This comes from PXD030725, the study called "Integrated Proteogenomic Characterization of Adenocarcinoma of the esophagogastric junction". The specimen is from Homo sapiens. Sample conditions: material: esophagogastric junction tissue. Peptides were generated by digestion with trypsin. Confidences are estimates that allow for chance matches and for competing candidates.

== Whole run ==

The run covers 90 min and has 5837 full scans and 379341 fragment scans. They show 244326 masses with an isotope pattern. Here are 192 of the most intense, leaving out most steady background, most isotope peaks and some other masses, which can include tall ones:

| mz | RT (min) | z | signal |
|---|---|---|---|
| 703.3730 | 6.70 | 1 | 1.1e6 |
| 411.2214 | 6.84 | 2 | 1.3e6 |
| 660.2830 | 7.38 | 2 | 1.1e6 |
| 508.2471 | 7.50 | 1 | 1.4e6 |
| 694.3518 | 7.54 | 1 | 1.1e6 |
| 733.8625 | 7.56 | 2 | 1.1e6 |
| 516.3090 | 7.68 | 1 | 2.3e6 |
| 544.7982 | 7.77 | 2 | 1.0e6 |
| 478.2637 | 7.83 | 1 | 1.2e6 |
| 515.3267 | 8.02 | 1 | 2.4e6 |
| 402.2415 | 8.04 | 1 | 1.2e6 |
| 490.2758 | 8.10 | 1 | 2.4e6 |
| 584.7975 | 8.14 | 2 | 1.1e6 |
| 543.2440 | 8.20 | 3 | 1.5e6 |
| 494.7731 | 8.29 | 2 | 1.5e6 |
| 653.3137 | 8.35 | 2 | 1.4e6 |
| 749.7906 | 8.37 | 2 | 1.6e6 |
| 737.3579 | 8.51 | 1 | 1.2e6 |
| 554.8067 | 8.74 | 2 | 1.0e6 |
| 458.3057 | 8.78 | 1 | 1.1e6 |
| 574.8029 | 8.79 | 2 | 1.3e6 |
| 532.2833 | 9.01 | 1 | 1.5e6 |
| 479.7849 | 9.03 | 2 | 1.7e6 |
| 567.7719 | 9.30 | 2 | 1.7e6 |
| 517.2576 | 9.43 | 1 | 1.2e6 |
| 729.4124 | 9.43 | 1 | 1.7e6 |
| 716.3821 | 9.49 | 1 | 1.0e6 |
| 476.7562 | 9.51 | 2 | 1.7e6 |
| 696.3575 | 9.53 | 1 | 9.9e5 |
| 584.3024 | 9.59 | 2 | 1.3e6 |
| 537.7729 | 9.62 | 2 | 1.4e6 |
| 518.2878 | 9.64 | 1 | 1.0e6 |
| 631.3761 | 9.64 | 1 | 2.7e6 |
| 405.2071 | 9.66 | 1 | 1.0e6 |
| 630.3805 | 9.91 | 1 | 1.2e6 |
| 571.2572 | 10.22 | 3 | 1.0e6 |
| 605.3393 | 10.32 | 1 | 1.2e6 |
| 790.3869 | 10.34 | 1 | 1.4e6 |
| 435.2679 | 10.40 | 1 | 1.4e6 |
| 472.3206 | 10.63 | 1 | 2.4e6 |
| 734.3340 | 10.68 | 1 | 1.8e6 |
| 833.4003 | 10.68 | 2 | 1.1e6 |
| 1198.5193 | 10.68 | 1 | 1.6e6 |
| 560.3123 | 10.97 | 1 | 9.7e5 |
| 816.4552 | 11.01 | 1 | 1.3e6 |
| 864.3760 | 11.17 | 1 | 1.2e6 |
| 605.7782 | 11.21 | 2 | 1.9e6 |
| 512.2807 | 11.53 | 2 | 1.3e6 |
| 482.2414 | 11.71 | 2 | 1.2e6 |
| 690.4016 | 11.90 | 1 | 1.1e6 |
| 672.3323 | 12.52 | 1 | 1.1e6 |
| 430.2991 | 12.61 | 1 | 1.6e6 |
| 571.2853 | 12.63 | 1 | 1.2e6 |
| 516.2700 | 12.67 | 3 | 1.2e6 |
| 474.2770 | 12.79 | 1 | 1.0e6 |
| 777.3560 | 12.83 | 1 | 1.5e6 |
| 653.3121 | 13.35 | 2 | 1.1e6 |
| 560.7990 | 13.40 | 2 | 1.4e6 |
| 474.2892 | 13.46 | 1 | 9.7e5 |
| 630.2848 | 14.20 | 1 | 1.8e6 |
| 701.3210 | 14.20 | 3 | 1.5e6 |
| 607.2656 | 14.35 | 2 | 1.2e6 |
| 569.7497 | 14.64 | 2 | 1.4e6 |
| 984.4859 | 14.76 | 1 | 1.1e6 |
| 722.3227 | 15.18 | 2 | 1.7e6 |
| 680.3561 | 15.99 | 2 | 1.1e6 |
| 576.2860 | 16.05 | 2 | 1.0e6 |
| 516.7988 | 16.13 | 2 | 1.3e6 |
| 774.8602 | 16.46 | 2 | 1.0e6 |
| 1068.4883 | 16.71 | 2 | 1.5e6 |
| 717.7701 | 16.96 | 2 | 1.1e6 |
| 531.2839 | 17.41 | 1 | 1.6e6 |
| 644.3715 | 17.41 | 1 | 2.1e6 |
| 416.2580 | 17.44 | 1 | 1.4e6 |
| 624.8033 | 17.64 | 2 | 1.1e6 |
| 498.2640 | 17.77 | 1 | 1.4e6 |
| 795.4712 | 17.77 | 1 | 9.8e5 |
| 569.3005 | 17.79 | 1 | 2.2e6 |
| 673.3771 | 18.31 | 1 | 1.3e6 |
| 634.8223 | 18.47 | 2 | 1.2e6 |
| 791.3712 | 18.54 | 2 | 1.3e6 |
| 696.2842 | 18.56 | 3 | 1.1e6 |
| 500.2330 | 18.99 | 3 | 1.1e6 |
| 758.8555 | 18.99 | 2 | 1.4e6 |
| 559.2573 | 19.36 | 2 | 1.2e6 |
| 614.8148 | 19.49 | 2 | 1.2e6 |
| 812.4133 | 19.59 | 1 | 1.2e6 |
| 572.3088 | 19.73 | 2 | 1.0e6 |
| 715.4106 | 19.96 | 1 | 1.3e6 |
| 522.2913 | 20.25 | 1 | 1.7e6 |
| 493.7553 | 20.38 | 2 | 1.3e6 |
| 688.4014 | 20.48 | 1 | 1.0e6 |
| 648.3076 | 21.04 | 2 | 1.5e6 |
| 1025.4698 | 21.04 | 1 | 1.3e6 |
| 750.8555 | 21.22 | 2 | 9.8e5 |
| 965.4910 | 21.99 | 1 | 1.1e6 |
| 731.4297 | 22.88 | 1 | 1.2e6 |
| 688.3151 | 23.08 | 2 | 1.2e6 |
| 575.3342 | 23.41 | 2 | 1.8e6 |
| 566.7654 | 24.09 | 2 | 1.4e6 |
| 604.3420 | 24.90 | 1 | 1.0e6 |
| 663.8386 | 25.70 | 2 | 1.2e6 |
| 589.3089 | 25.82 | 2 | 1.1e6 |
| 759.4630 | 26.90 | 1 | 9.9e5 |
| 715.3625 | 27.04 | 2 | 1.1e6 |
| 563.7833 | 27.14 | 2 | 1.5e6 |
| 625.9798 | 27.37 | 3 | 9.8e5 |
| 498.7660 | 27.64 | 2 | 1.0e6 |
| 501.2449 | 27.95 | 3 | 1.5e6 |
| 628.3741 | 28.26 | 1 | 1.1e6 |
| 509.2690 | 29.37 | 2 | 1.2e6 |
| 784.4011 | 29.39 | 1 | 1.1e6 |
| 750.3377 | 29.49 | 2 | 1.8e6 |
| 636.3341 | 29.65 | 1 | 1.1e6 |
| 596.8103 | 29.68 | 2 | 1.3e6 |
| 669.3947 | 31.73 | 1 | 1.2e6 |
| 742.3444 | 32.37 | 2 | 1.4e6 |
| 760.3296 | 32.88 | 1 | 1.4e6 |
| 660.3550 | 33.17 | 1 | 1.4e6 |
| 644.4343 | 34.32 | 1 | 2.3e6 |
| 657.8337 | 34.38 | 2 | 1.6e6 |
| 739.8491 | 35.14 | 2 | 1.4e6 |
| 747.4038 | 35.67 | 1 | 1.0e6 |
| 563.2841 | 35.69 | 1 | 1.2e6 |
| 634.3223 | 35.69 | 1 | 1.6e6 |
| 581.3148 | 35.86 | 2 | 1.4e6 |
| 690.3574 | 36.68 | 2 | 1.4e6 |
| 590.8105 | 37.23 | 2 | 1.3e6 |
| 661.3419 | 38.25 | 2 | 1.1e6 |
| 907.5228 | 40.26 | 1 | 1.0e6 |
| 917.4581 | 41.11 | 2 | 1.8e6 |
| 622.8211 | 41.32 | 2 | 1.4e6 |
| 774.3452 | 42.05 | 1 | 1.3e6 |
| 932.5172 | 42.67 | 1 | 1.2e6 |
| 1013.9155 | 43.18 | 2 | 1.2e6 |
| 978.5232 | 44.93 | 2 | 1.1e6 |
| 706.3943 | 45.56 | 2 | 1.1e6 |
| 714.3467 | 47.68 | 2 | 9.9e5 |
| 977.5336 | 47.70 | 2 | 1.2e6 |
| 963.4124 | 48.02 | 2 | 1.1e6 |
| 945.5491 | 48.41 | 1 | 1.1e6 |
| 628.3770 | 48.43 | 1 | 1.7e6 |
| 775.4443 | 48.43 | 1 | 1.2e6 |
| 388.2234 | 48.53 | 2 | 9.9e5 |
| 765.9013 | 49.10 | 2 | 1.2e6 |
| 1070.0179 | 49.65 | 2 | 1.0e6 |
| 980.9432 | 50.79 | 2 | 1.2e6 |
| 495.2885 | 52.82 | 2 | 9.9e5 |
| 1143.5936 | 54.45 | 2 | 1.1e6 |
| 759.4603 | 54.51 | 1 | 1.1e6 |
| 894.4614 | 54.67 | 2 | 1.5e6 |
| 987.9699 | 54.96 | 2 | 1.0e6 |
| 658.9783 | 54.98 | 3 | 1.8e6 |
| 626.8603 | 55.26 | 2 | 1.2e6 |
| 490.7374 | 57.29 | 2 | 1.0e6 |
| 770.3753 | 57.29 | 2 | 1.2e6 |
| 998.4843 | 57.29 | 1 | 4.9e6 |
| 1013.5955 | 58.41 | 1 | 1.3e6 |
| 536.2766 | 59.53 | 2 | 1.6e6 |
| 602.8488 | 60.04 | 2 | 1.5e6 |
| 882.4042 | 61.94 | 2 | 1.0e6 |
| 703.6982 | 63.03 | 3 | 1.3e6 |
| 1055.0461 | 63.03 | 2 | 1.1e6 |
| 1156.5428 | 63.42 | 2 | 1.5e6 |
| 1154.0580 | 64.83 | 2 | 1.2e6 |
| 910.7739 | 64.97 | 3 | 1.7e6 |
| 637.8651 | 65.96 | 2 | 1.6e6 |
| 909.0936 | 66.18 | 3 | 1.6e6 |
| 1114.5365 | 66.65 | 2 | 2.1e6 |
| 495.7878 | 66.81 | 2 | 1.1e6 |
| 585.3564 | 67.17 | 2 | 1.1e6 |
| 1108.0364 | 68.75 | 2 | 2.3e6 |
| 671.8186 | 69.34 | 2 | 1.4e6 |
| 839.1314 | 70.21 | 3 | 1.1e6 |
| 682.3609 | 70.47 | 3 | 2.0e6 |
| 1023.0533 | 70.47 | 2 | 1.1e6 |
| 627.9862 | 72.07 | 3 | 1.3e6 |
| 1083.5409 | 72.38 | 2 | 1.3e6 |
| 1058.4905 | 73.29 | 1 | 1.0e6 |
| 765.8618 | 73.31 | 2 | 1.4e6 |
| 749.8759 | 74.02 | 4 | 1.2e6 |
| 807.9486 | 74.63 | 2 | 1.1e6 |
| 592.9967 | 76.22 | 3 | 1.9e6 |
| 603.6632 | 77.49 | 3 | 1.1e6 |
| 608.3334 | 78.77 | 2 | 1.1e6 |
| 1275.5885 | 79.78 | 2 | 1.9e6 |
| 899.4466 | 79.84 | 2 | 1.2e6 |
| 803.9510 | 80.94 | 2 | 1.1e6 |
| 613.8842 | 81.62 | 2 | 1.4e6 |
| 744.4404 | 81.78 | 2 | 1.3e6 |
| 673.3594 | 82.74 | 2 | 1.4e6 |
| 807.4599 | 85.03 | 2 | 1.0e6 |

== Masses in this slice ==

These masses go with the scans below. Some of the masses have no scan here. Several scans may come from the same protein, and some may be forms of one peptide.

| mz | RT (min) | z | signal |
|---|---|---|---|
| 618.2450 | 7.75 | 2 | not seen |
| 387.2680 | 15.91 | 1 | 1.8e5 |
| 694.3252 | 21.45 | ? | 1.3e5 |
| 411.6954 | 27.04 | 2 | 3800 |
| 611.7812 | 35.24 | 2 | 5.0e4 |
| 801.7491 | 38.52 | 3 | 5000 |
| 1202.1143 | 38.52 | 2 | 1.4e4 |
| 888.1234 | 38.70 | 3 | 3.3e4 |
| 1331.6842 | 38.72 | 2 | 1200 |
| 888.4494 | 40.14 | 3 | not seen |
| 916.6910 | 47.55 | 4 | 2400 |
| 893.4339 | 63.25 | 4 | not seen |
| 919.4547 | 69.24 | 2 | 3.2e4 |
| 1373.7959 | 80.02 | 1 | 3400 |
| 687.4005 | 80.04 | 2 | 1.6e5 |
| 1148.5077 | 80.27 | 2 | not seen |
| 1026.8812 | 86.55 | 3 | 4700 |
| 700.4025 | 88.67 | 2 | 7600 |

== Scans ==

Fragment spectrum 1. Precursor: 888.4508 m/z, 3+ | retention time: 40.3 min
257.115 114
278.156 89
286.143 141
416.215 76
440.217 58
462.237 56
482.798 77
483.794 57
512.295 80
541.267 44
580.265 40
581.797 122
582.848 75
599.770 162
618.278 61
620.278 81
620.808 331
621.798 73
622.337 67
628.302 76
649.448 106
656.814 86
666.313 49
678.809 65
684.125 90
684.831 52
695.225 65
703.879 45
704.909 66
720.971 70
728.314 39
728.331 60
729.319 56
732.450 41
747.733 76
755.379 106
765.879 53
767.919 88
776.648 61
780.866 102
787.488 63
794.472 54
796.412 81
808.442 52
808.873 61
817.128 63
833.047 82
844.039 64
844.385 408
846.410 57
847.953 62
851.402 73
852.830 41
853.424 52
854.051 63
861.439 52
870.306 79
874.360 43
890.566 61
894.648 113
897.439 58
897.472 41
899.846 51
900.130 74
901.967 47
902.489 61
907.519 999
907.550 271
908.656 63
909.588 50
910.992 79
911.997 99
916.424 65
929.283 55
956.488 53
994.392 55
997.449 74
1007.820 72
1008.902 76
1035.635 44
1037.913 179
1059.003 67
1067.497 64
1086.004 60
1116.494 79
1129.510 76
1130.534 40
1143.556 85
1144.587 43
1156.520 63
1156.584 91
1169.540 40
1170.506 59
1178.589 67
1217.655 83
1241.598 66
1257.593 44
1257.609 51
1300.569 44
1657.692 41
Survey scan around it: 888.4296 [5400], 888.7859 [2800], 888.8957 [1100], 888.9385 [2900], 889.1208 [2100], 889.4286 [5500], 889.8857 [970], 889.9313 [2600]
Labelled peaks: 844.385 is y7+; 278.156 is y2+; 767.919 is b14++; 620.278 is y11-H2O++; 482.798 is b9++; 1129.510 is y10+; 729.319 is y6-H2O+; 901.967 is b17-NH3++; 703.879 is b13++; 1035.635 is b10+; 1257.593 is y11+
Assignment: VLRPQVTAVAQQN(deam)QGEVPEPQDMK (0.40); else VLRPQVTAVAQ(deam)QNQGEVPEPQDMK (0.20); else VLRPQVTAVAQQ(deam)NQGEVPEPQDMK (0.10)
Too few site-determining ions to place the modification firmly.
From: Cytoplasmic dynein 1 heavy chain 1 (DYNC1H1, Q14204), if the peptide is right

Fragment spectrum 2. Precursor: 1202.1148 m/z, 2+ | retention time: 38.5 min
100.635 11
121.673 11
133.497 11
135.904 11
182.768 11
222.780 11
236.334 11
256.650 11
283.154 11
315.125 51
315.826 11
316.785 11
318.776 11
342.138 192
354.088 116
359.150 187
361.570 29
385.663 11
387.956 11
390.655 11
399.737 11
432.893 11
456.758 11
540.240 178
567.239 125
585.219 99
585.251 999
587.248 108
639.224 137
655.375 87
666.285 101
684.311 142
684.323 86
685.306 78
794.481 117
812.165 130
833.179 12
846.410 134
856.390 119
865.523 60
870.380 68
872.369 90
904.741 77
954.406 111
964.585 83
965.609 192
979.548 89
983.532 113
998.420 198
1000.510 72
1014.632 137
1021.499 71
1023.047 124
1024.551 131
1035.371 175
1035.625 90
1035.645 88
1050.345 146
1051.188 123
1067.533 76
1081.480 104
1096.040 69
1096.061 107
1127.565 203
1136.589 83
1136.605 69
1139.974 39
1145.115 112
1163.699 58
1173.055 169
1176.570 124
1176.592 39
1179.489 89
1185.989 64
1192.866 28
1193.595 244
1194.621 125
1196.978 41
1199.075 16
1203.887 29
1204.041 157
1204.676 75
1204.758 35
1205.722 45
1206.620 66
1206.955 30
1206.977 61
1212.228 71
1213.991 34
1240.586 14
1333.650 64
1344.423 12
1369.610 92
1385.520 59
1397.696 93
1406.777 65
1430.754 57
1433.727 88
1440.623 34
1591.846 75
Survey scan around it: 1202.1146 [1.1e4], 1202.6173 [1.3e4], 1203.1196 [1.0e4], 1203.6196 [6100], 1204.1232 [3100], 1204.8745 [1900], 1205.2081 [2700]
Labelled peaks: 585.251 is y5+; 1193.595 is prec-NH3++; 359.150 is y3+; 567.239 is y5-H2O+; 1023.047 is b19++; 794.481 is b7+; 1035.625 is b10+; 684.323 is y6+; 964.585 is b9+; 1096.040 is y20++; 870.380 is y8+; 865.523 is b8+; 1163.699 is b11+
Assignment: VLRPQVTAVAQQNQGEVPEPQD (0.90)
From: Cytoplasmic dynein 1 heavy chain 1 (DYNC1H1, Q14204)

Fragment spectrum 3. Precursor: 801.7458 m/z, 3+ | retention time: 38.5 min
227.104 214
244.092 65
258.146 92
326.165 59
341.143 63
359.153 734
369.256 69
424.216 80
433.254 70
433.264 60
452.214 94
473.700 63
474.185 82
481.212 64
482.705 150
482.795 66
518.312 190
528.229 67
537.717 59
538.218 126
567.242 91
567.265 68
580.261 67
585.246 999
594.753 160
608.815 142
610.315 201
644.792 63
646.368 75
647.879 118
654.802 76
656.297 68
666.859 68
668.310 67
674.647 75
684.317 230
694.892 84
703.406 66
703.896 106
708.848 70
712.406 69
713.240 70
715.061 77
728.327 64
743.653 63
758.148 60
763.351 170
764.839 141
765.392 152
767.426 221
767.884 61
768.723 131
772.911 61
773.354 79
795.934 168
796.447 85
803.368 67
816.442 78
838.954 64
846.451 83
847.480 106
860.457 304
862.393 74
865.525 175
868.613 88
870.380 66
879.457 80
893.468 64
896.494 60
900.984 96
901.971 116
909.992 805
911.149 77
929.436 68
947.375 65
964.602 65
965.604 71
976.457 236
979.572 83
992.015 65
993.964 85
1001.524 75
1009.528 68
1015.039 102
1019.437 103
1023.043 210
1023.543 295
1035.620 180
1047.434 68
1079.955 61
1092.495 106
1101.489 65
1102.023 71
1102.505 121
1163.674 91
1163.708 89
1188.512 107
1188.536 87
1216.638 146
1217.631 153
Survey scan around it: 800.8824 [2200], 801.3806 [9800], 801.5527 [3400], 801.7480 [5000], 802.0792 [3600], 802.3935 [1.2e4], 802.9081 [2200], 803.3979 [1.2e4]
The same neutral mass as scan 2, in a different charge state and at about the same time. The peaks in common include that scan's b9+, b10+, b11+, b19++, y3+, y5+, y6+ and y8+.
Labelled peaks: 585.246 is y5+; 909.992 is b17++; 359.153 is y3+; 860.457 is b16++; 1023.543 is b19++ isotope; 684.317 is y6+; 767.426 is b14++; 1023.043 is b19++; 518.312 is b10++; 1035.620 is b10+; 865.525 is b8+; 795.934 is b15++; 768.723 is y21+++; 900.984 is b17-H2O++; 452.214 is int(PEPQ); 567.242 is y5-H2O+; 1163.674 is b11+; 694.892 is b13-NH3++; 646.368 is b12++; 965.604 is b9+ isotope; 369.256 is b3+; 703.406 is b13++; 482.795 is b9++; 870.380 is y8+; 964.602 is b9+; 244.092 is y2-H2O+; 341.143 is y3-H2O+; 433.264 is b8++
Assignment: VLRPQVTAVAQQNQGEVPEPQD (0.99)
From: Cytoplasmic dynein 1 heavy chain 1 (DYNC1H1, Q14204)

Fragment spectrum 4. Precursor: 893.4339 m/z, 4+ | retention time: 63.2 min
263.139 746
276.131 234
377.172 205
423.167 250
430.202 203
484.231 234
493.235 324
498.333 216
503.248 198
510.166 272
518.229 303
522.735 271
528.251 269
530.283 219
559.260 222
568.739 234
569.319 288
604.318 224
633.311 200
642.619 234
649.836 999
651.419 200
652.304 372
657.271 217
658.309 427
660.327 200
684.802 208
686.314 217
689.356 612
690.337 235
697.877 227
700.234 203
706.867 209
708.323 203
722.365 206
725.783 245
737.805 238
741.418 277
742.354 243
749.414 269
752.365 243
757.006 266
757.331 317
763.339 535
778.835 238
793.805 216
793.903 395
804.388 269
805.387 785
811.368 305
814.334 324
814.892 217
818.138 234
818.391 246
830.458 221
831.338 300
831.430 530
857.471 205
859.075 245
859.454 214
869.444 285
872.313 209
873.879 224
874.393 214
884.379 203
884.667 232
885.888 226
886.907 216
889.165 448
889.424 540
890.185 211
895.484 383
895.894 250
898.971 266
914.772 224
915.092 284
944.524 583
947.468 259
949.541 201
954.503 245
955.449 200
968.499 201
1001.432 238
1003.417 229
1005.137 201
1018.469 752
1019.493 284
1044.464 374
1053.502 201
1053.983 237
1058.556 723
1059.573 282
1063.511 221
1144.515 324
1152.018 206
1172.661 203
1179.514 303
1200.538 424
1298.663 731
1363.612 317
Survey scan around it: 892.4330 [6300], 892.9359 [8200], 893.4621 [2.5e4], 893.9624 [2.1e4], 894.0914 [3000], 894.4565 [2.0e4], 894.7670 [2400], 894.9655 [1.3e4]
Labelled peaks: 1018.469 is b18++; 1058.556 is y9+; 944.524 is y8+; 831.430 is y7+; 889.165 is prec-NH3++++; 1200.538 is b21++; 818.391 is y28++++ isotope; 818.138 is y28++++; 708.323 is b19+++
Assignment: STLKEDVGDEGEEEKEFISYNINIDIHYGVK (0.60)
From: Cytoplasmic dynein 1 heavy chain 1 (DYNC1H1, Q14204), if the peptide is right

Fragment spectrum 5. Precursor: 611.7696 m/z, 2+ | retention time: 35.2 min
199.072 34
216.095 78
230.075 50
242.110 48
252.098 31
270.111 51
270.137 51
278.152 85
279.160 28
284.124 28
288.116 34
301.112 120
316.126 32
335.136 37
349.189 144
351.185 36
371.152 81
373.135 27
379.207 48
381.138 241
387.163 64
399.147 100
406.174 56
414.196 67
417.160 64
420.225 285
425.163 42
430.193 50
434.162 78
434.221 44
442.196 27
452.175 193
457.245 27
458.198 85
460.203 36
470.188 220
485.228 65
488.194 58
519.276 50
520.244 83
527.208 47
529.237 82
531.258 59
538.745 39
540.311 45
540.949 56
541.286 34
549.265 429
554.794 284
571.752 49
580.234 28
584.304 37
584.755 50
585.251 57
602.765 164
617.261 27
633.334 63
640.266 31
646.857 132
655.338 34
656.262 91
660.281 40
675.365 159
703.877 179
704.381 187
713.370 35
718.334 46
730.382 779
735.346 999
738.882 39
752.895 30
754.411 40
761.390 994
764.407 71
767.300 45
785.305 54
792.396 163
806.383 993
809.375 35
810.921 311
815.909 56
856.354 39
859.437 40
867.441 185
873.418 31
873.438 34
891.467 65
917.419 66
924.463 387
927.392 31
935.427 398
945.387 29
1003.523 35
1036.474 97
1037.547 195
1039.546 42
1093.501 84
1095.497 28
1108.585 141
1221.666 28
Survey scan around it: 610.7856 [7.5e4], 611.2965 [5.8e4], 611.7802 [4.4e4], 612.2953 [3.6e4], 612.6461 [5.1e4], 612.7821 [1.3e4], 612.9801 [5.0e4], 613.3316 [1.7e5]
Labelled peaks: 735.346 is y6+; 806.383 is y7+; 549.265 is y5+; 935.427 is y8+; 420.225 is y4+; 470.188 is b5-H2O+; 602.765 is prec-H2O++; 349.189 is y3+; 399.147 is b4-H2O+; 1036.474 is y9+; 656.262 is b6-H2O+; 278.152 is y2+; 458.198 is int(AWEA); 1093.501 is y10+; 917.419 is y8-H2O+; 387.163 is int(EAW); 417.160 is b4+; 531.258 is y5-H2O+; 488.194 is b5+; 785.305 is b7-H2O+; 270.111 is b3-H2O+; 856.354 is b8-H2O+; 460.203 is a5+; 288.116 is b3+; 927.392 is b9-H2O+; 945.387 is b9+
Assignment: EGTEAWEAAMK (0.99)
From: Cytoplasmic dynein 1 heavy chain 1 (DYNC1H1, Q14204)

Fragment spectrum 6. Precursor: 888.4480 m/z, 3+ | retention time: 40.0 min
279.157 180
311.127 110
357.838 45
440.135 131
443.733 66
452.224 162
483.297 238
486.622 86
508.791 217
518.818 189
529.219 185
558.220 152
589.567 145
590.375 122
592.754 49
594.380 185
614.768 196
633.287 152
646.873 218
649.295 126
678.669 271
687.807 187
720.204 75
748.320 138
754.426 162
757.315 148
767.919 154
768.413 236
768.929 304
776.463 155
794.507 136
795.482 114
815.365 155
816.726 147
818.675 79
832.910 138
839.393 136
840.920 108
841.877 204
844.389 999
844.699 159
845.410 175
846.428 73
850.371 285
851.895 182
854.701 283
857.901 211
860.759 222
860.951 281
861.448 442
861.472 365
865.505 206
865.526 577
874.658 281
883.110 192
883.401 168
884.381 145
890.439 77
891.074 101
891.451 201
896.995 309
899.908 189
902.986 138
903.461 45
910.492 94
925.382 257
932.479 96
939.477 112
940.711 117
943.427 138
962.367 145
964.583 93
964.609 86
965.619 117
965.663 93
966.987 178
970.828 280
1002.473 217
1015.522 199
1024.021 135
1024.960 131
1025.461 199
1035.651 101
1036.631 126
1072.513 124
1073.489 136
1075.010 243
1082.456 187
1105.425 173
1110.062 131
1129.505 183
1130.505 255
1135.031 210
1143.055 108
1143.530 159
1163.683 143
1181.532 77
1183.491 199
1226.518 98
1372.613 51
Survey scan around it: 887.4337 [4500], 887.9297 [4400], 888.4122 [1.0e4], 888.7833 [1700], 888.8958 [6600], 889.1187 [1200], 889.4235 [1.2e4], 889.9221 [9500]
Relative to scan 3, this peptide measures about 260.11 Da heavier. Shared peaks include scan 3's b8+, b9+ and b11+.
Labelled peaks: 844.389 is y7+; 865.526 is b8+; 861.448 is b16++ isotope; 850.371 is y15++; 860.951 is b16++; 1130.505 is y10+ isotope; 841.877 is y15-NH3++; 899.908 is y16++; 594.380 is b5+; 1129.505 is y10+; 776.463 is b7-H2O+; 767.919 is b14++; 1163.683 is b11+; 1072.513 is y9+; 1035.651 is b10+; 910.492 is b17++; 964.583 is b9+; 1372.613 is y12+
Assignment: VLRPQVTAVAQQN(deam)QGEVPEPQDMK (0.55); else VLRPQVTAVAQQNQ(deam)GEVPEPQDMK (0.15); else VLRPQVTAVAQQ(deam)NQGEVPEPQDMK (0.10)
Too few site-determining ions to place the modification firmly.
From: Cytoplasmic dynein 1 heavy chain 1 (DYNC1H1, Q14204)

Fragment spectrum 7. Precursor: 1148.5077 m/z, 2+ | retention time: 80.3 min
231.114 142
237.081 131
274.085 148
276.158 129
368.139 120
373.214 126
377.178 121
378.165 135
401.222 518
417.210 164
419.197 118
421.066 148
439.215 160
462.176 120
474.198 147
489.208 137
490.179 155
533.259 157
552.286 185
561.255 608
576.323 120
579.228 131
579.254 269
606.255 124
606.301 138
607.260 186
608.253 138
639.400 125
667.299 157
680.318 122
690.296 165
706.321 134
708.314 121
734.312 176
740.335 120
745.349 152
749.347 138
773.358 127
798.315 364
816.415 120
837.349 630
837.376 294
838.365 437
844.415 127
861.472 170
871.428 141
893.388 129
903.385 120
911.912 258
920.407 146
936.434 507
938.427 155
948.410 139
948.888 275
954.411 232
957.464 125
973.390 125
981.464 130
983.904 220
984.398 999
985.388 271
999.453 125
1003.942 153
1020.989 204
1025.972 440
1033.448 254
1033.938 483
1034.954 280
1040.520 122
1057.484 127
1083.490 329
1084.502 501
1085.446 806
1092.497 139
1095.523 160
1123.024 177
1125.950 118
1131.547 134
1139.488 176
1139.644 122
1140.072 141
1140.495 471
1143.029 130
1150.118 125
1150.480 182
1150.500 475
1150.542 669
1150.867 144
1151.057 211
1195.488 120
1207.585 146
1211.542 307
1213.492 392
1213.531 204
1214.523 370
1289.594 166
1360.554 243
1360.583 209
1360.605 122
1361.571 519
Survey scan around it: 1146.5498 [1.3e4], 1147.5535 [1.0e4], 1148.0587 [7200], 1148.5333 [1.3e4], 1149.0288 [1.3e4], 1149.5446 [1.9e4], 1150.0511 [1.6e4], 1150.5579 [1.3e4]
Labelled peaks: 984.398 is y7+; 1085.446 is y8+; 561.255 is b5+; 401.222 is b4+; 936.434 is b8+; 1213.492 is y9+; 798.315 is y6+; 1083.490 is b9+; 1211.542 is b10+; 837.376 is b7+; 1033.448 is y16++; 983.904 is y15++; 1360.583 is y10+; 607.260 is y9++; 1139.488 is prec-H2O++; 439.215 is y3+; 533.259 is a5+; 231.114 is b2+; 948.410 is y14++; 276.158 is y2+; 708.314 is b6+; 1195.488 is y9-H2O+
Assignment: VMVAC(cam)FEVFQTWDDEYEK (0.99)
From: Cytoplasmic dynein 1 heavy chain 1 (DYNC1H1, Q14204)

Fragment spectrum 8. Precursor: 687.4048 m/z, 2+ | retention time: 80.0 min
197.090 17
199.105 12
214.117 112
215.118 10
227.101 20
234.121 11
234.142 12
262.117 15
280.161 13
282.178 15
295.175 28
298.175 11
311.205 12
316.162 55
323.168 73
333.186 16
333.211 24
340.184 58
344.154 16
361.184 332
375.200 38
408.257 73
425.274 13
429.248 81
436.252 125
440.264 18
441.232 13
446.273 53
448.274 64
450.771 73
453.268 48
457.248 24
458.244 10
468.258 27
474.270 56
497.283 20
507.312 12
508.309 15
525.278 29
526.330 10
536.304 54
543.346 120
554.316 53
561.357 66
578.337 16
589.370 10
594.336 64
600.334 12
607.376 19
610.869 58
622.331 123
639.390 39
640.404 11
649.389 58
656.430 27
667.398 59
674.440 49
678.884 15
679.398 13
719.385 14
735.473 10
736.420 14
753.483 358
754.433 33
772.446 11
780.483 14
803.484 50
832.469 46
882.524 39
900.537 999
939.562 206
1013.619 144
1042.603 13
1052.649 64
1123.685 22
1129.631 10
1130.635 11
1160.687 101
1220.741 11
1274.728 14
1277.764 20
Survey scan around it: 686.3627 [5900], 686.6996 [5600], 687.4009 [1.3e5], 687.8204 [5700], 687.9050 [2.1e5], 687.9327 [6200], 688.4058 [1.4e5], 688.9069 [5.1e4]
Labelled peaks: 900.537 is y8+; 361.184 is b3+; 1013.619 is y9+; 543.346 is y5-H2O+; 214.117 is b2+; 1160.687 is y10+; 450.771 is y8++; 561.357 is y5+; 448.274 is y4+; 667.398 is int(PEIITL); 340.184 is int(LPE); 474.270 is b4+; 446.273 is a4+; 554.316 is int(PEIIT); 803.484 is y7+; 674.440 is y6+; 453.268 is int(LPEI); 882.524 is y8-H2O+; 375.200 is int(NFL); 656.430 is y6-H2O+; 227.101 is int(PE); 197.090 is b2-NH3+; 333.186 is a3+; 262.117 is int(NF); 678.884 is prec-NH3++; 1274.728 is y11+; 507.312 is y9++; 234.142 is y2+; 199.105 is int(PE-CO); 234.121 is int(NF-CO)
Assignment: VNFLPEIITLSK (0.99)
From: Cytoplasmic dynein 1 heavy chain 1 (DYNC1H1, Q14204)

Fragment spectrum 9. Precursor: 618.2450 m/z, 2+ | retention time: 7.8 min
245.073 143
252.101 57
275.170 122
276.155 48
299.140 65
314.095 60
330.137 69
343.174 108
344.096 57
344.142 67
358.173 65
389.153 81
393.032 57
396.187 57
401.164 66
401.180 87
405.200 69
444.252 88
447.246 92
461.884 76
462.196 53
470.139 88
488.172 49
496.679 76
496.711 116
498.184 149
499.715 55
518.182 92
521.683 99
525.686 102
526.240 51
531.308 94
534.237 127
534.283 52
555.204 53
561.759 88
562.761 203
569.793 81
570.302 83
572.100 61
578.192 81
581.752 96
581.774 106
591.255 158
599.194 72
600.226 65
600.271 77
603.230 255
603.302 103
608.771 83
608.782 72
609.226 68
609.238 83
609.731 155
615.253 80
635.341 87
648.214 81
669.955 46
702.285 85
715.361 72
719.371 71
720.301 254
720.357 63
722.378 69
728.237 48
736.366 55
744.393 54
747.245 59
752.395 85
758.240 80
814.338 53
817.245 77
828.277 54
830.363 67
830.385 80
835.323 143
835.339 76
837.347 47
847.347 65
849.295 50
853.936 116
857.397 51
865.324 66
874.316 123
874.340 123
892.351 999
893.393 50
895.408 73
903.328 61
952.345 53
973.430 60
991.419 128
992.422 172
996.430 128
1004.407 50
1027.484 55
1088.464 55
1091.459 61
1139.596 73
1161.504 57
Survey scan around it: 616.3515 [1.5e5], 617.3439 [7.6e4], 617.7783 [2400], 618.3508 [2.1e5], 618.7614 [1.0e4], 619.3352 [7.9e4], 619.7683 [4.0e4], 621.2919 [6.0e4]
Labelled peaks: 892.351 is y8+; 720.301 is y6+; 591.255 is y5+; 609.731 is prec-NH3++; 498.184 is b5-H2O+; 245.073 is b2+; 991.419 is y9+; 534.237 is y4+; 874.340 is y8-H2O+; 702.285 is y6-H2O+; 609.238 is prec-H2O++; 835.339 is y7+; 405.200 is y3+; 344.142 is b3+; 401.164 is b4+; 276.155 is y2+
Assignment: EDVGDEGEEEK (0.99)
From: Cytoplasmic dynein 1 heavy chain 1 (DYNC1H1, Q14204)

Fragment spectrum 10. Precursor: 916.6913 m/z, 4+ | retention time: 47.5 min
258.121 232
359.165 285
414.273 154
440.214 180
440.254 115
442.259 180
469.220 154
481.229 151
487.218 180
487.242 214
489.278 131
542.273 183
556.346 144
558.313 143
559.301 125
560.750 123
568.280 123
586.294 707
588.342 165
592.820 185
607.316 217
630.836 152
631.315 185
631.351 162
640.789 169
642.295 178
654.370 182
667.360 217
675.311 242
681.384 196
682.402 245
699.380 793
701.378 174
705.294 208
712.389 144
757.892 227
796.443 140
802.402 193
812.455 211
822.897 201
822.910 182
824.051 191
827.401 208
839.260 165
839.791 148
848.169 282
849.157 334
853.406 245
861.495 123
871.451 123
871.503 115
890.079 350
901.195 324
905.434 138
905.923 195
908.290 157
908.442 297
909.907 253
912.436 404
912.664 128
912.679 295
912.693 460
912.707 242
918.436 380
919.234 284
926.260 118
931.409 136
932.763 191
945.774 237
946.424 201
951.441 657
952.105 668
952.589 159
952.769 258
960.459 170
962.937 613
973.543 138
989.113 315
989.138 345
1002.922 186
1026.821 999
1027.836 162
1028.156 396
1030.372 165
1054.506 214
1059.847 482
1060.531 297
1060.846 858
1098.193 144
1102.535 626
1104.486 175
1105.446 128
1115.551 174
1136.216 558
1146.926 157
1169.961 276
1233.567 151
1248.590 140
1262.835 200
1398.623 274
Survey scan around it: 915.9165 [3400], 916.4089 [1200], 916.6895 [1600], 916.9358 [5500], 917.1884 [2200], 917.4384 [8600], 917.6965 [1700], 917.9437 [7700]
Labelled peaks: 1026.821 is y29+++; 699.380 is b6+; 586.294 is b5+; 951.441 is y27+++; 1102.535 is y31+++; 962.937 is y18++; 1136.216 is y32+++; 1059.847 is b29+++; 912.693 is prec-NH3++++ isotope; 912.436 is prec-NH3++++; 989.138 is y28+++; 912.679 is prec-NH3++++ isotope; 359.165 is b3+; 675.311 is y19+++; 258.121 is b2+; 487.242 is y5+; 812.455 is b7+; 822.897 is y16-H2O++; 681.384 is b6-H2O+; 642.295 is y18+++; 469.220 is b4-H2O+; 630.836 is y12++; 712.389 is y7+; 905.434 is y17++; 568.280 is b5-H2O+
Assignment: AWTQVLLGQAEDKAEVDM(ox)DTDAPQVSHKPGGEPK (0.90)
From: Cytoplasmic dynein 1 heavy chain 1 (DYNC1H1, Q14204)

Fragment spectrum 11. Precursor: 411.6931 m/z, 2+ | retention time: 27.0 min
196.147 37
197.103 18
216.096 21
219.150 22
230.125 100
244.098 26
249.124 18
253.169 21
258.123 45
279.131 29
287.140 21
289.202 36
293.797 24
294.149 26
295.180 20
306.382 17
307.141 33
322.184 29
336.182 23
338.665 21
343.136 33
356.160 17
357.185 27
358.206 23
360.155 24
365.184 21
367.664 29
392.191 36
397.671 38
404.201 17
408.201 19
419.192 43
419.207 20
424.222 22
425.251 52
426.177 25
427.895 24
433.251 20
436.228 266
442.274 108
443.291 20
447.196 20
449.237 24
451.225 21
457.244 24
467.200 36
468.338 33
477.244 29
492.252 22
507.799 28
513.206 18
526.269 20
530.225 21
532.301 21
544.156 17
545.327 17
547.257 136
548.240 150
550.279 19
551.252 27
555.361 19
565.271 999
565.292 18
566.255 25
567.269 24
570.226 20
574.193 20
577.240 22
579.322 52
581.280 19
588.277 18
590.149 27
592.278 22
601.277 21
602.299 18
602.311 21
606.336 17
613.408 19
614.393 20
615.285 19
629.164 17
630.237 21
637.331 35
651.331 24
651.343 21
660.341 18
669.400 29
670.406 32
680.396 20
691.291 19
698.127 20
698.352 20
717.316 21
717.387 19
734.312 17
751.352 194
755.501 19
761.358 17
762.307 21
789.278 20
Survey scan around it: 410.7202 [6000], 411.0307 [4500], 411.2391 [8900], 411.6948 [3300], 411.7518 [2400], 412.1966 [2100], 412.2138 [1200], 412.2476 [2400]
Labelled peaks: 565.271 is y5+; 436.228 is y4+; 751.352 is y6+; 548.240 is y5-NH3+; 547.257 is y5-H2O+; 230.125 is a2+; 258.123 is b2+; 419.192 is y4-NH3+; 367.664 is y6-NH3++; 294.149 is y2+; 365.184 is y3+; 734.312 is y6-NH3+
Assignment: AWEAAM(ox)K (0.99)
From: Cytoplasmic dynein 1 heavy chain 1 (DYNC1H1, Q14204)

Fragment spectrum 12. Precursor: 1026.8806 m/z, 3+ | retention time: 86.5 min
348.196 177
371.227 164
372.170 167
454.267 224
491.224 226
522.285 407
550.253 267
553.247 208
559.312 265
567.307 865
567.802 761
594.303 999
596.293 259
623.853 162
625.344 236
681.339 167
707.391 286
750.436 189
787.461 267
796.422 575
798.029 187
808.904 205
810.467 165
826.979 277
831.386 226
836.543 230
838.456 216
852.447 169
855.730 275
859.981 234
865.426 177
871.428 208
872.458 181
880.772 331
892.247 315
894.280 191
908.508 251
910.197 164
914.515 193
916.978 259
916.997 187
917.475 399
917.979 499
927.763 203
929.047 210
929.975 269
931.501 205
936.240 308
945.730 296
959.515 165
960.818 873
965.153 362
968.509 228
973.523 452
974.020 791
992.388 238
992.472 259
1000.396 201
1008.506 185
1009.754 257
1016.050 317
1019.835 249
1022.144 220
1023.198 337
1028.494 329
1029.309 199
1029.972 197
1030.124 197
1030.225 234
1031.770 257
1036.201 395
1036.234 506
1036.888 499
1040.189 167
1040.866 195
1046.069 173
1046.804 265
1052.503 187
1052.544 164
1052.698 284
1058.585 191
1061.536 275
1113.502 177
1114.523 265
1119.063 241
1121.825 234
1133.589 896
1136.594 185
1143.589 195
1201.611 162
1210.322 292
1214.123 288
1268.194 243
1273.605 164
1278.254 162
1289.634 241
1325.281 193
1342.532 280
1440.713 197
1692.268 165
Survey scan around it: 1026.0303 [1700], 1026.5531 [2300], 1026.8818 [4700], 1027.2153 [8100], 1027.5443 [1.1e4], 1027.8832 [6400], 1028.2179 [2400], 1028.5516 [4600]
Labelled peaks: 594.303 is y5+; 1133.589 is y10+; 567.307 is y10++; 974.020 is b17++ isotope; 917.979 is b16++ 2nd isotope; 973.523 is b17++; 917.475 is b16++ isotope; 707.391 is y6+; 929.975 is y16++; 916.978 is b16++; 1046.069 is y18-H2O++; 852.447 is b15++; 623.853 is y11++
Assignment: IAELEMGLLHLQQNIEIPEISLPIHPM (0.40)
From: Cytoplasmic dynein 1 heavy chain 1 (DYNC1H1, Q14204), if the peptide is right

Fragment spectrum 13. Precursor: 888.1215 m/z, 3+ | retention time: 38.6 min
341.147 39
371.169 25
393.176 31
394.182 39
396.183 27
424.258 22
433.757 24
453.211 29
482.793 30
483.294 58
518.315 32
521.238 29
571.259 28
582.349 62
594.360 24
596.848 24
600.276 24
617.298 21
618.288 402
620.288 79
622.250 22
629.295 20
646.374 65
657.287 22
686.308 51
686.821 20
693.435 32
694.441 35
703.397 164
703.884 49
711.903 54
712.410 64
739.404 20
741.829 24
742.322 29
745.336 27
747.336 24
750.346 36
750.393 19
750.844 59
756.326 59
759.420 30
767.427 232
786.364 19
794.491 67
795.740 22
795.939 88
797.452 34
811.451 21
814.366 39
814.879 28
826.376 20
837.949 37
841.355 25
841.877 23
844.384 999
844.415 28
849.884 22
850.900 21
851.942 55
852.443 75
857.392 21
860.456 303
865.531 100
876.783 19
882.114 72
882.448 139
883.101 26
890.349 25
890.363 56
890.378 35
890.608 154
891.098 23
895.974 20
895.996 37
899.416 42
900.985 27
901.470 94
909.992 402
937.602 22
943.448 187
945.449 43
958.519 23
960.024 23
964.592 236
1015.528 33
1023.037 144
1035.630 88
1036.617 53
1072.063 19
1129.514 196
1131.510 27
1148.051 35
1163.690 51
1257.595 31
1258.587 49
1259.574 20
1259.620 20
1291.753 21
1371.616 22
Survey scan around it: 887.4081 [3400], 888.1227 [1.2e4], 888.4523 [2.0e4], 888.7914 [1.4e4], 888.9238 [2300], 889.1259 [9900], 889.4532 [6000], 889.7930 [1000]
Against scan 3, the neutral mass is about 259.13 Da heavier. The peaks in common include scan 3's b11+, b12++, b13++, b14++, b15++, b16++, b17++ and b19++. Shifted by that mass: scan 3's y3+ to 618.288 (y5+ here), y5+ to 844.384 (y7+ here), y6+ to 943.448 (y8+ here), y8+ to 1129.514 (y10+ here).
Labelled peaks: 844.384 is y7+; 618.288 is y5+; 909.992 is b17++; 860.456 is b16++; 964.592 is b9+; 767.427 is b14++; 1129.514 is y10+; 943.448 is y8+; 703.397 is b13++; 1023.037 is b19++; 882.448 is prec-NH3+++; 865.531 is b8+; 901.470 is b17-NH3++; 1035.630 is b10+; 795.939 is b15++; 620.288 is y11-H2O++; 852.443 is b16-NH3++ isotope; 882.114 is prec-H2O+++; 794.491 is b7+; 646.374 is b12++; 582.349 is b11++; 750.844 is y13++ isotope; 851.942 is b16-NH3++; 686.308 is y12++; 1163.690 is b11+; 899.416 is y16++; 341.147 is int(PQD); 814.366 is y14++; 750.346 is y13++; 518.315 is b10++; 693.435 is b6+; 393.176 is y3+; 1257.595 is y11+; 482.793 is b9++; 521.238 is y4+; 900.985 is b17-H2O++; 371.169 is int(QQN); 747.336 is y6+; 600.276 is y5-H2O+; 741.829 is y13-NH3++; 594.360 is b5+; 958.519 is b18++; 424.258 is b8-H2O++; 849.884 is y15++; 1371.616 is y12+; 1291.753 is b12+; 826.376 is y7-H2O+; 629.295 is y11++
Assignment: VLRPQVTAVAQQNQGEVPEPQDMK (0.99)
From: Cytoplasmic dynein 1 heavy chain 1 (DYNC1H1, Q14204)

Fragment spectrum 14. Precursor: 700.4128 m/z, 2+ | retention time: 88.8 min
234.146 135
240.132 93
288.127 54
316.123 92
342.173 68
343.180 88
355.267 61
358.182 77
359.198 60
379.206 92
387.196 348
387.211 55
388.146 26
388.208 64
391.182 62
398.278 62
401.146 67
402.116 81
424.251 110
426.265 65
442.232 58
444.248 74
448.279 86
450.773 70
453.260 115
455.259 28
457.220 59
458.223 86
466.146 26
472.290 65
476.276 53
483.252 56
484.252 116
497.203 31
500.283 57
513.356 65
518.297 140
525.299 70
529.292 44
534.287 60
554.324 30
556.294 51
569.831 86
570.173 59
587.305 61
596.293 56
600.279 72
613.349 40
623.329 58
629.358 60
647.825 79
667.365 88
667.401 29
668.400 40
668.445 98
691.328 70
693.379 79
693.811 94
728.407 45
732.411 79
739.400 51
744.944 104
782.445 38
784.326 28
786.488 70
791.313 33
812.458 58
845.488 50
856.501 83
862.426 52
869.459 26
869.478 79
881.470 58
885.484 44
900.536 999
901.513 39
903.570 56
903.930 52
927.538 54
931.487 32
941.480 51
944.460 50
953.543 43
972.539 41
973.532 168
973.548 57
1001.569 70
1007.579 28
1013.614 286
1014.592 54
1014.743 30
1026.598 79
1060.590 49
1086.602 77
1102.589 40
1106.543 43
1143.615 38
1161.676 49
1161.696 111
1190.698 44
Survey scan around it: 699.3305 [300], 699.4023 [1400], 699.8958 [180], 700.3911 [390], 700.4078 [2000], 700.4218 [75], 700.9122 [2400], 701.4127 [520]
Labelled peaks: 900.536 is y8+; 387.196 is b3+; 1013.614 is y9+; 234.146 is y2+; 240.132 is b2+; 448.279 is y4+; 450.773 is y8++; 472.290 is a4+; 629.358 is y11-NH3++; 500.283 is b4+; 483.252 is b4-NH3+; 667.401 is int(PEIITL)
Assignment: (+26)-VNFLPEIITLSK (0.35)
From: Cytoplasmic dynein 1 heavy chain 1 (DYNC1H1, Q14204), if the peptide is right

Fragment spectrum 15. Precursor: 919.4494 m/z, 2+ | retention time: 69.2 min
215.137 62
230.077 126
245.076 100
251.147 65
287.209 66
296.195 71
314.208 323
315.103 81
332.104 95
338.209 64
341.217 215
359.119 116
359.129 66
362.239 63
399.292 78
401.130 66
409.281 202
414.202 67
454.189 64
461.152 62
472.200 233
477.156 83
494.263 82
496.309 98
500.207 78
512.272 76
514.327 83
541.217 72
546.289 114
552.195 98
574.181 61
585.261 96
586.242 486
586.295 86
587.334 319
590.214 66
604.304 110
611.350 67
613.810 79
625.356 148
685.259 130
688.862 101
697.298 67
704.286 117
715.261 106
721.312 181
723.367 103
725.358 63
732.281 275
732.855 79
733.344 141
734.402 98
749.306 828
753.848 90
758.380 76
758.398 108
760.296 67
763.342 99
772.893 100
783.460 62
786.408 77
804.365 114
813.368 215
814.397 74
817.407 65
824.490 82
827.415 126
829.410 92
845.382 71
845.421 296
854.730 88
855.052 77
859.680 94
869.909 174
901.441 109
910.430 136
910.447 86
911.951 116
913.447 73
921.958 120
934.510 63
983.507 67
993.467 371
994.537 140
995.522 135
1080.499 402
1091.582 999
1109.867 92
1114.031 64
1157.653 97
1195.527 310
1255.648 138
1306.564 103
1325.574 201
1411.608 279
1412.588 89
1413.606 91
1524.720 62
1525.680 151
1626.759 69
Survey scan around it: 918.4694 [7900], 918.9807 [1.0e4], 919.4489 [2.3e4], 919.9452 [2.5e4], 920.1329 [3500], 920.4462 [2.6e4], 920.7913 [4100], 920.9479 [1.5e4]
Labelled peaks: 1080.499 is y9+; 993.467 is y8+; 314.208 is b3+; 1195.527 is y10+; 845.421 is b8+; 1411.608 is y12+; 813.368 is y14++; 409.281 is b4-H2O+; 869.909 is y15++; 625.356 is b6-H2O+; 733.344 is y6+; 827.415 is b8-H2O+; 804.365 is y14-H2O++; 604.304 is y5+; 758.398 is b7+; 1306.564 is y11-H2O+; 496.309 is b5-H2O+; 753.848 is y13-H2O++; 586.295 is y5-H2O+; 910.447 is prec-H2O++; 514.327 is b5+; 296.195 is b3-H2O+; 697.298 is y12-H2O++
Assignment: VLTLSEDSPYETLHSF (0.99)
From: Cytoplasmic dynein 1 heavy chain 1 (DYNC1H1, Q14204)

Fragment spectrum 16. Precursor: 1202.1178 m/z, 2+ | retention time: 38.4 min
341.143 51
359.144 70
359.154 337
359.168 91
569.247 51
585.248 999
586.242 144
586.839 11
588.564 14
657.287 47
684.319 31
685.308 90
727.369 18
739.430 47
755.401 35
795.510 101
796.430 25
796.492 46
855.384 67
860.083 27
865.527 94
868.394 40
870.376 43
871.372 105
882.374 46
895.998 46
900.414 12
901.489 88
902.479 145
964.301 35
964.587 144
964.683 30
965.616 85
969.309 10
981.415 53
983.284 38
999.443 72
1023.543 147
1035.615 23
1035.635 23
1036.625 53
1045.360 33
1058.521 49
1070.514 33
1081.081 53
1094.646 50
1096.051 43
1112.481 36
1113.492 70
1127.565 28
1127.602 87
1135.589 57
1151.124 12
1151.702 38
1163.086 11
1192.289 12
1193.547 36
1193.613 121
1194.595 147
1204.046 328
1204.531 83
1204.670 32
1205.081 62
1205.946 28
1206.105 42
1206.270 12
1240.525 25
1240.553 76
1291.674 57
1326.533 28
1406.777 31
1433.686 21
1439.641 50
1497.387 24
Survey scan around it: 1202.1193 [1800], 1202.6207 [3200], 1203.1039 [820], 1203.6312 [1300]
The same neutral mass as scan 3, in a different charge state and at about the same time. Shared peaks include that scan's b8+, b9+, b10+, y3+, y5+, y6+ and y8+.
Labelled peaks: 585.248 is y5+; 359.154 is y3+; 964.587 is b9+; 1193.613 is prec-NH3++; 865.527 is b8+; 901.489 is b17-NH3++; 1240.553 is y11+; 1135.589 is b21++; 981.415 is y9-NH3+; 341.143 is y3-H2O+; 1439.641 is y13+; 870.376 is y8+; 1096.051 is y20++; 1112.481 is y10+; 684.319 is y6+; 1035.635 is b10+
Assignment: VLRPQVTAVAQQNQGEVPEPQD (0.99)
From: Cytoplasmic dynein 1 heavy chain 1 (DYNC1H1, Q14204)

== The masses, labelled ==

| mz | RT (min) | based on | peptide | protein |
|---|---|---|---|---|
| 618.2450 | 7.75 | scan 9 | EDVGDEGEEEK | DYNC1H1 |
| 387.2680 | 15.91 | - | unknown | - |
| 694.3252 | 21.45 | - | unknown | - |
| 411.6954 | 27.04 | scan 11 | AWEAAM(ox)K | DYNC1H1 |
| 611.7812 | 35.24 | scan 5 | EGTEAWEAAMK | DYNC1H1 |
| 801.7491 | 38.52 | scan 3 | VLRPQVTAVAQQNQGEVPEPQD | DYNC1H1 |
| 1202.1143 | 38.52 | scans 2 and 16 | VLRPQVTAVAQQNQGEVPEPQD | DYNC1H1 |
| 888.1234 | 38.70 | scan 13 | VLRPQVTAVAQQNQGEVPEPQDMK | DYNC1H1 |
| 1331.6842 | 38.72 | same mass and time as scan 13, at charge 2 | VLRPQVTAVAQQNQGEVPEPQDMK | DYNC1H1 |
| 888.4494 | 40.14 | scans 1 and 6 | VLRPQVTAVAQQN(deam)QGEVPEPQDMK (site uncertain) | DYNC1H1 |
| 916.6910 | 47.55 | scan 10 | AWTQVLLGQAEDKAEVDM(ox)DTDAPQVSHKPGGEPK | DYNC1H1 |
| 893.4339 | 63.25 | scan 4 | STLKEDVGDEGEEEKEFISYNINIDIHYGVK (uncertain) | DYNC1H1, if the peptide is right |
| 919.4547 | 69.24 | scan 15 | VLTLSEDSPYETLHSF | DYNC1H1 |
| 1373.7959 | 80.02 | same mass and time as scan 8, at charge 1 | VNFLPEIITLSK | DYNC1H1 |
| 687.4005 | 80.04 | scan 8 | VNFLPEIITLSK | DYNC1H1 |
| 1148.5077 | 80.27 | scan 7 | VMVAC(cam)FEVFQTWDDEYEK | DYNC1H1 |
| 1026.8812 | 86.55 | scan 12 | IAELEMGLLHLQQNIEIPEISLPIHPM (only a guess) | DYNC1H1, if the peptide is right |
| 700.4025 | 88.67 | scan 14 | (+26)-VNFLPEIITLSK (only a guess) | DYNC1H1, if the peptide is right |

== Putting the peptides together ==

- Scans 2, 3, 5, 6, 7, 8, 9, 10, 11, 13, 15 and 16: 9 peptides of Cytoplasmic dynein 1 heavy chain 1 (DYNC1H1, Q14204). These scans cover residues 86-96, 137-152, 412-429, 483-506, 541-551, 737-748 and 921-954 of its 4646 residues. Scans 1, 4, 12 and 14 may belong here too.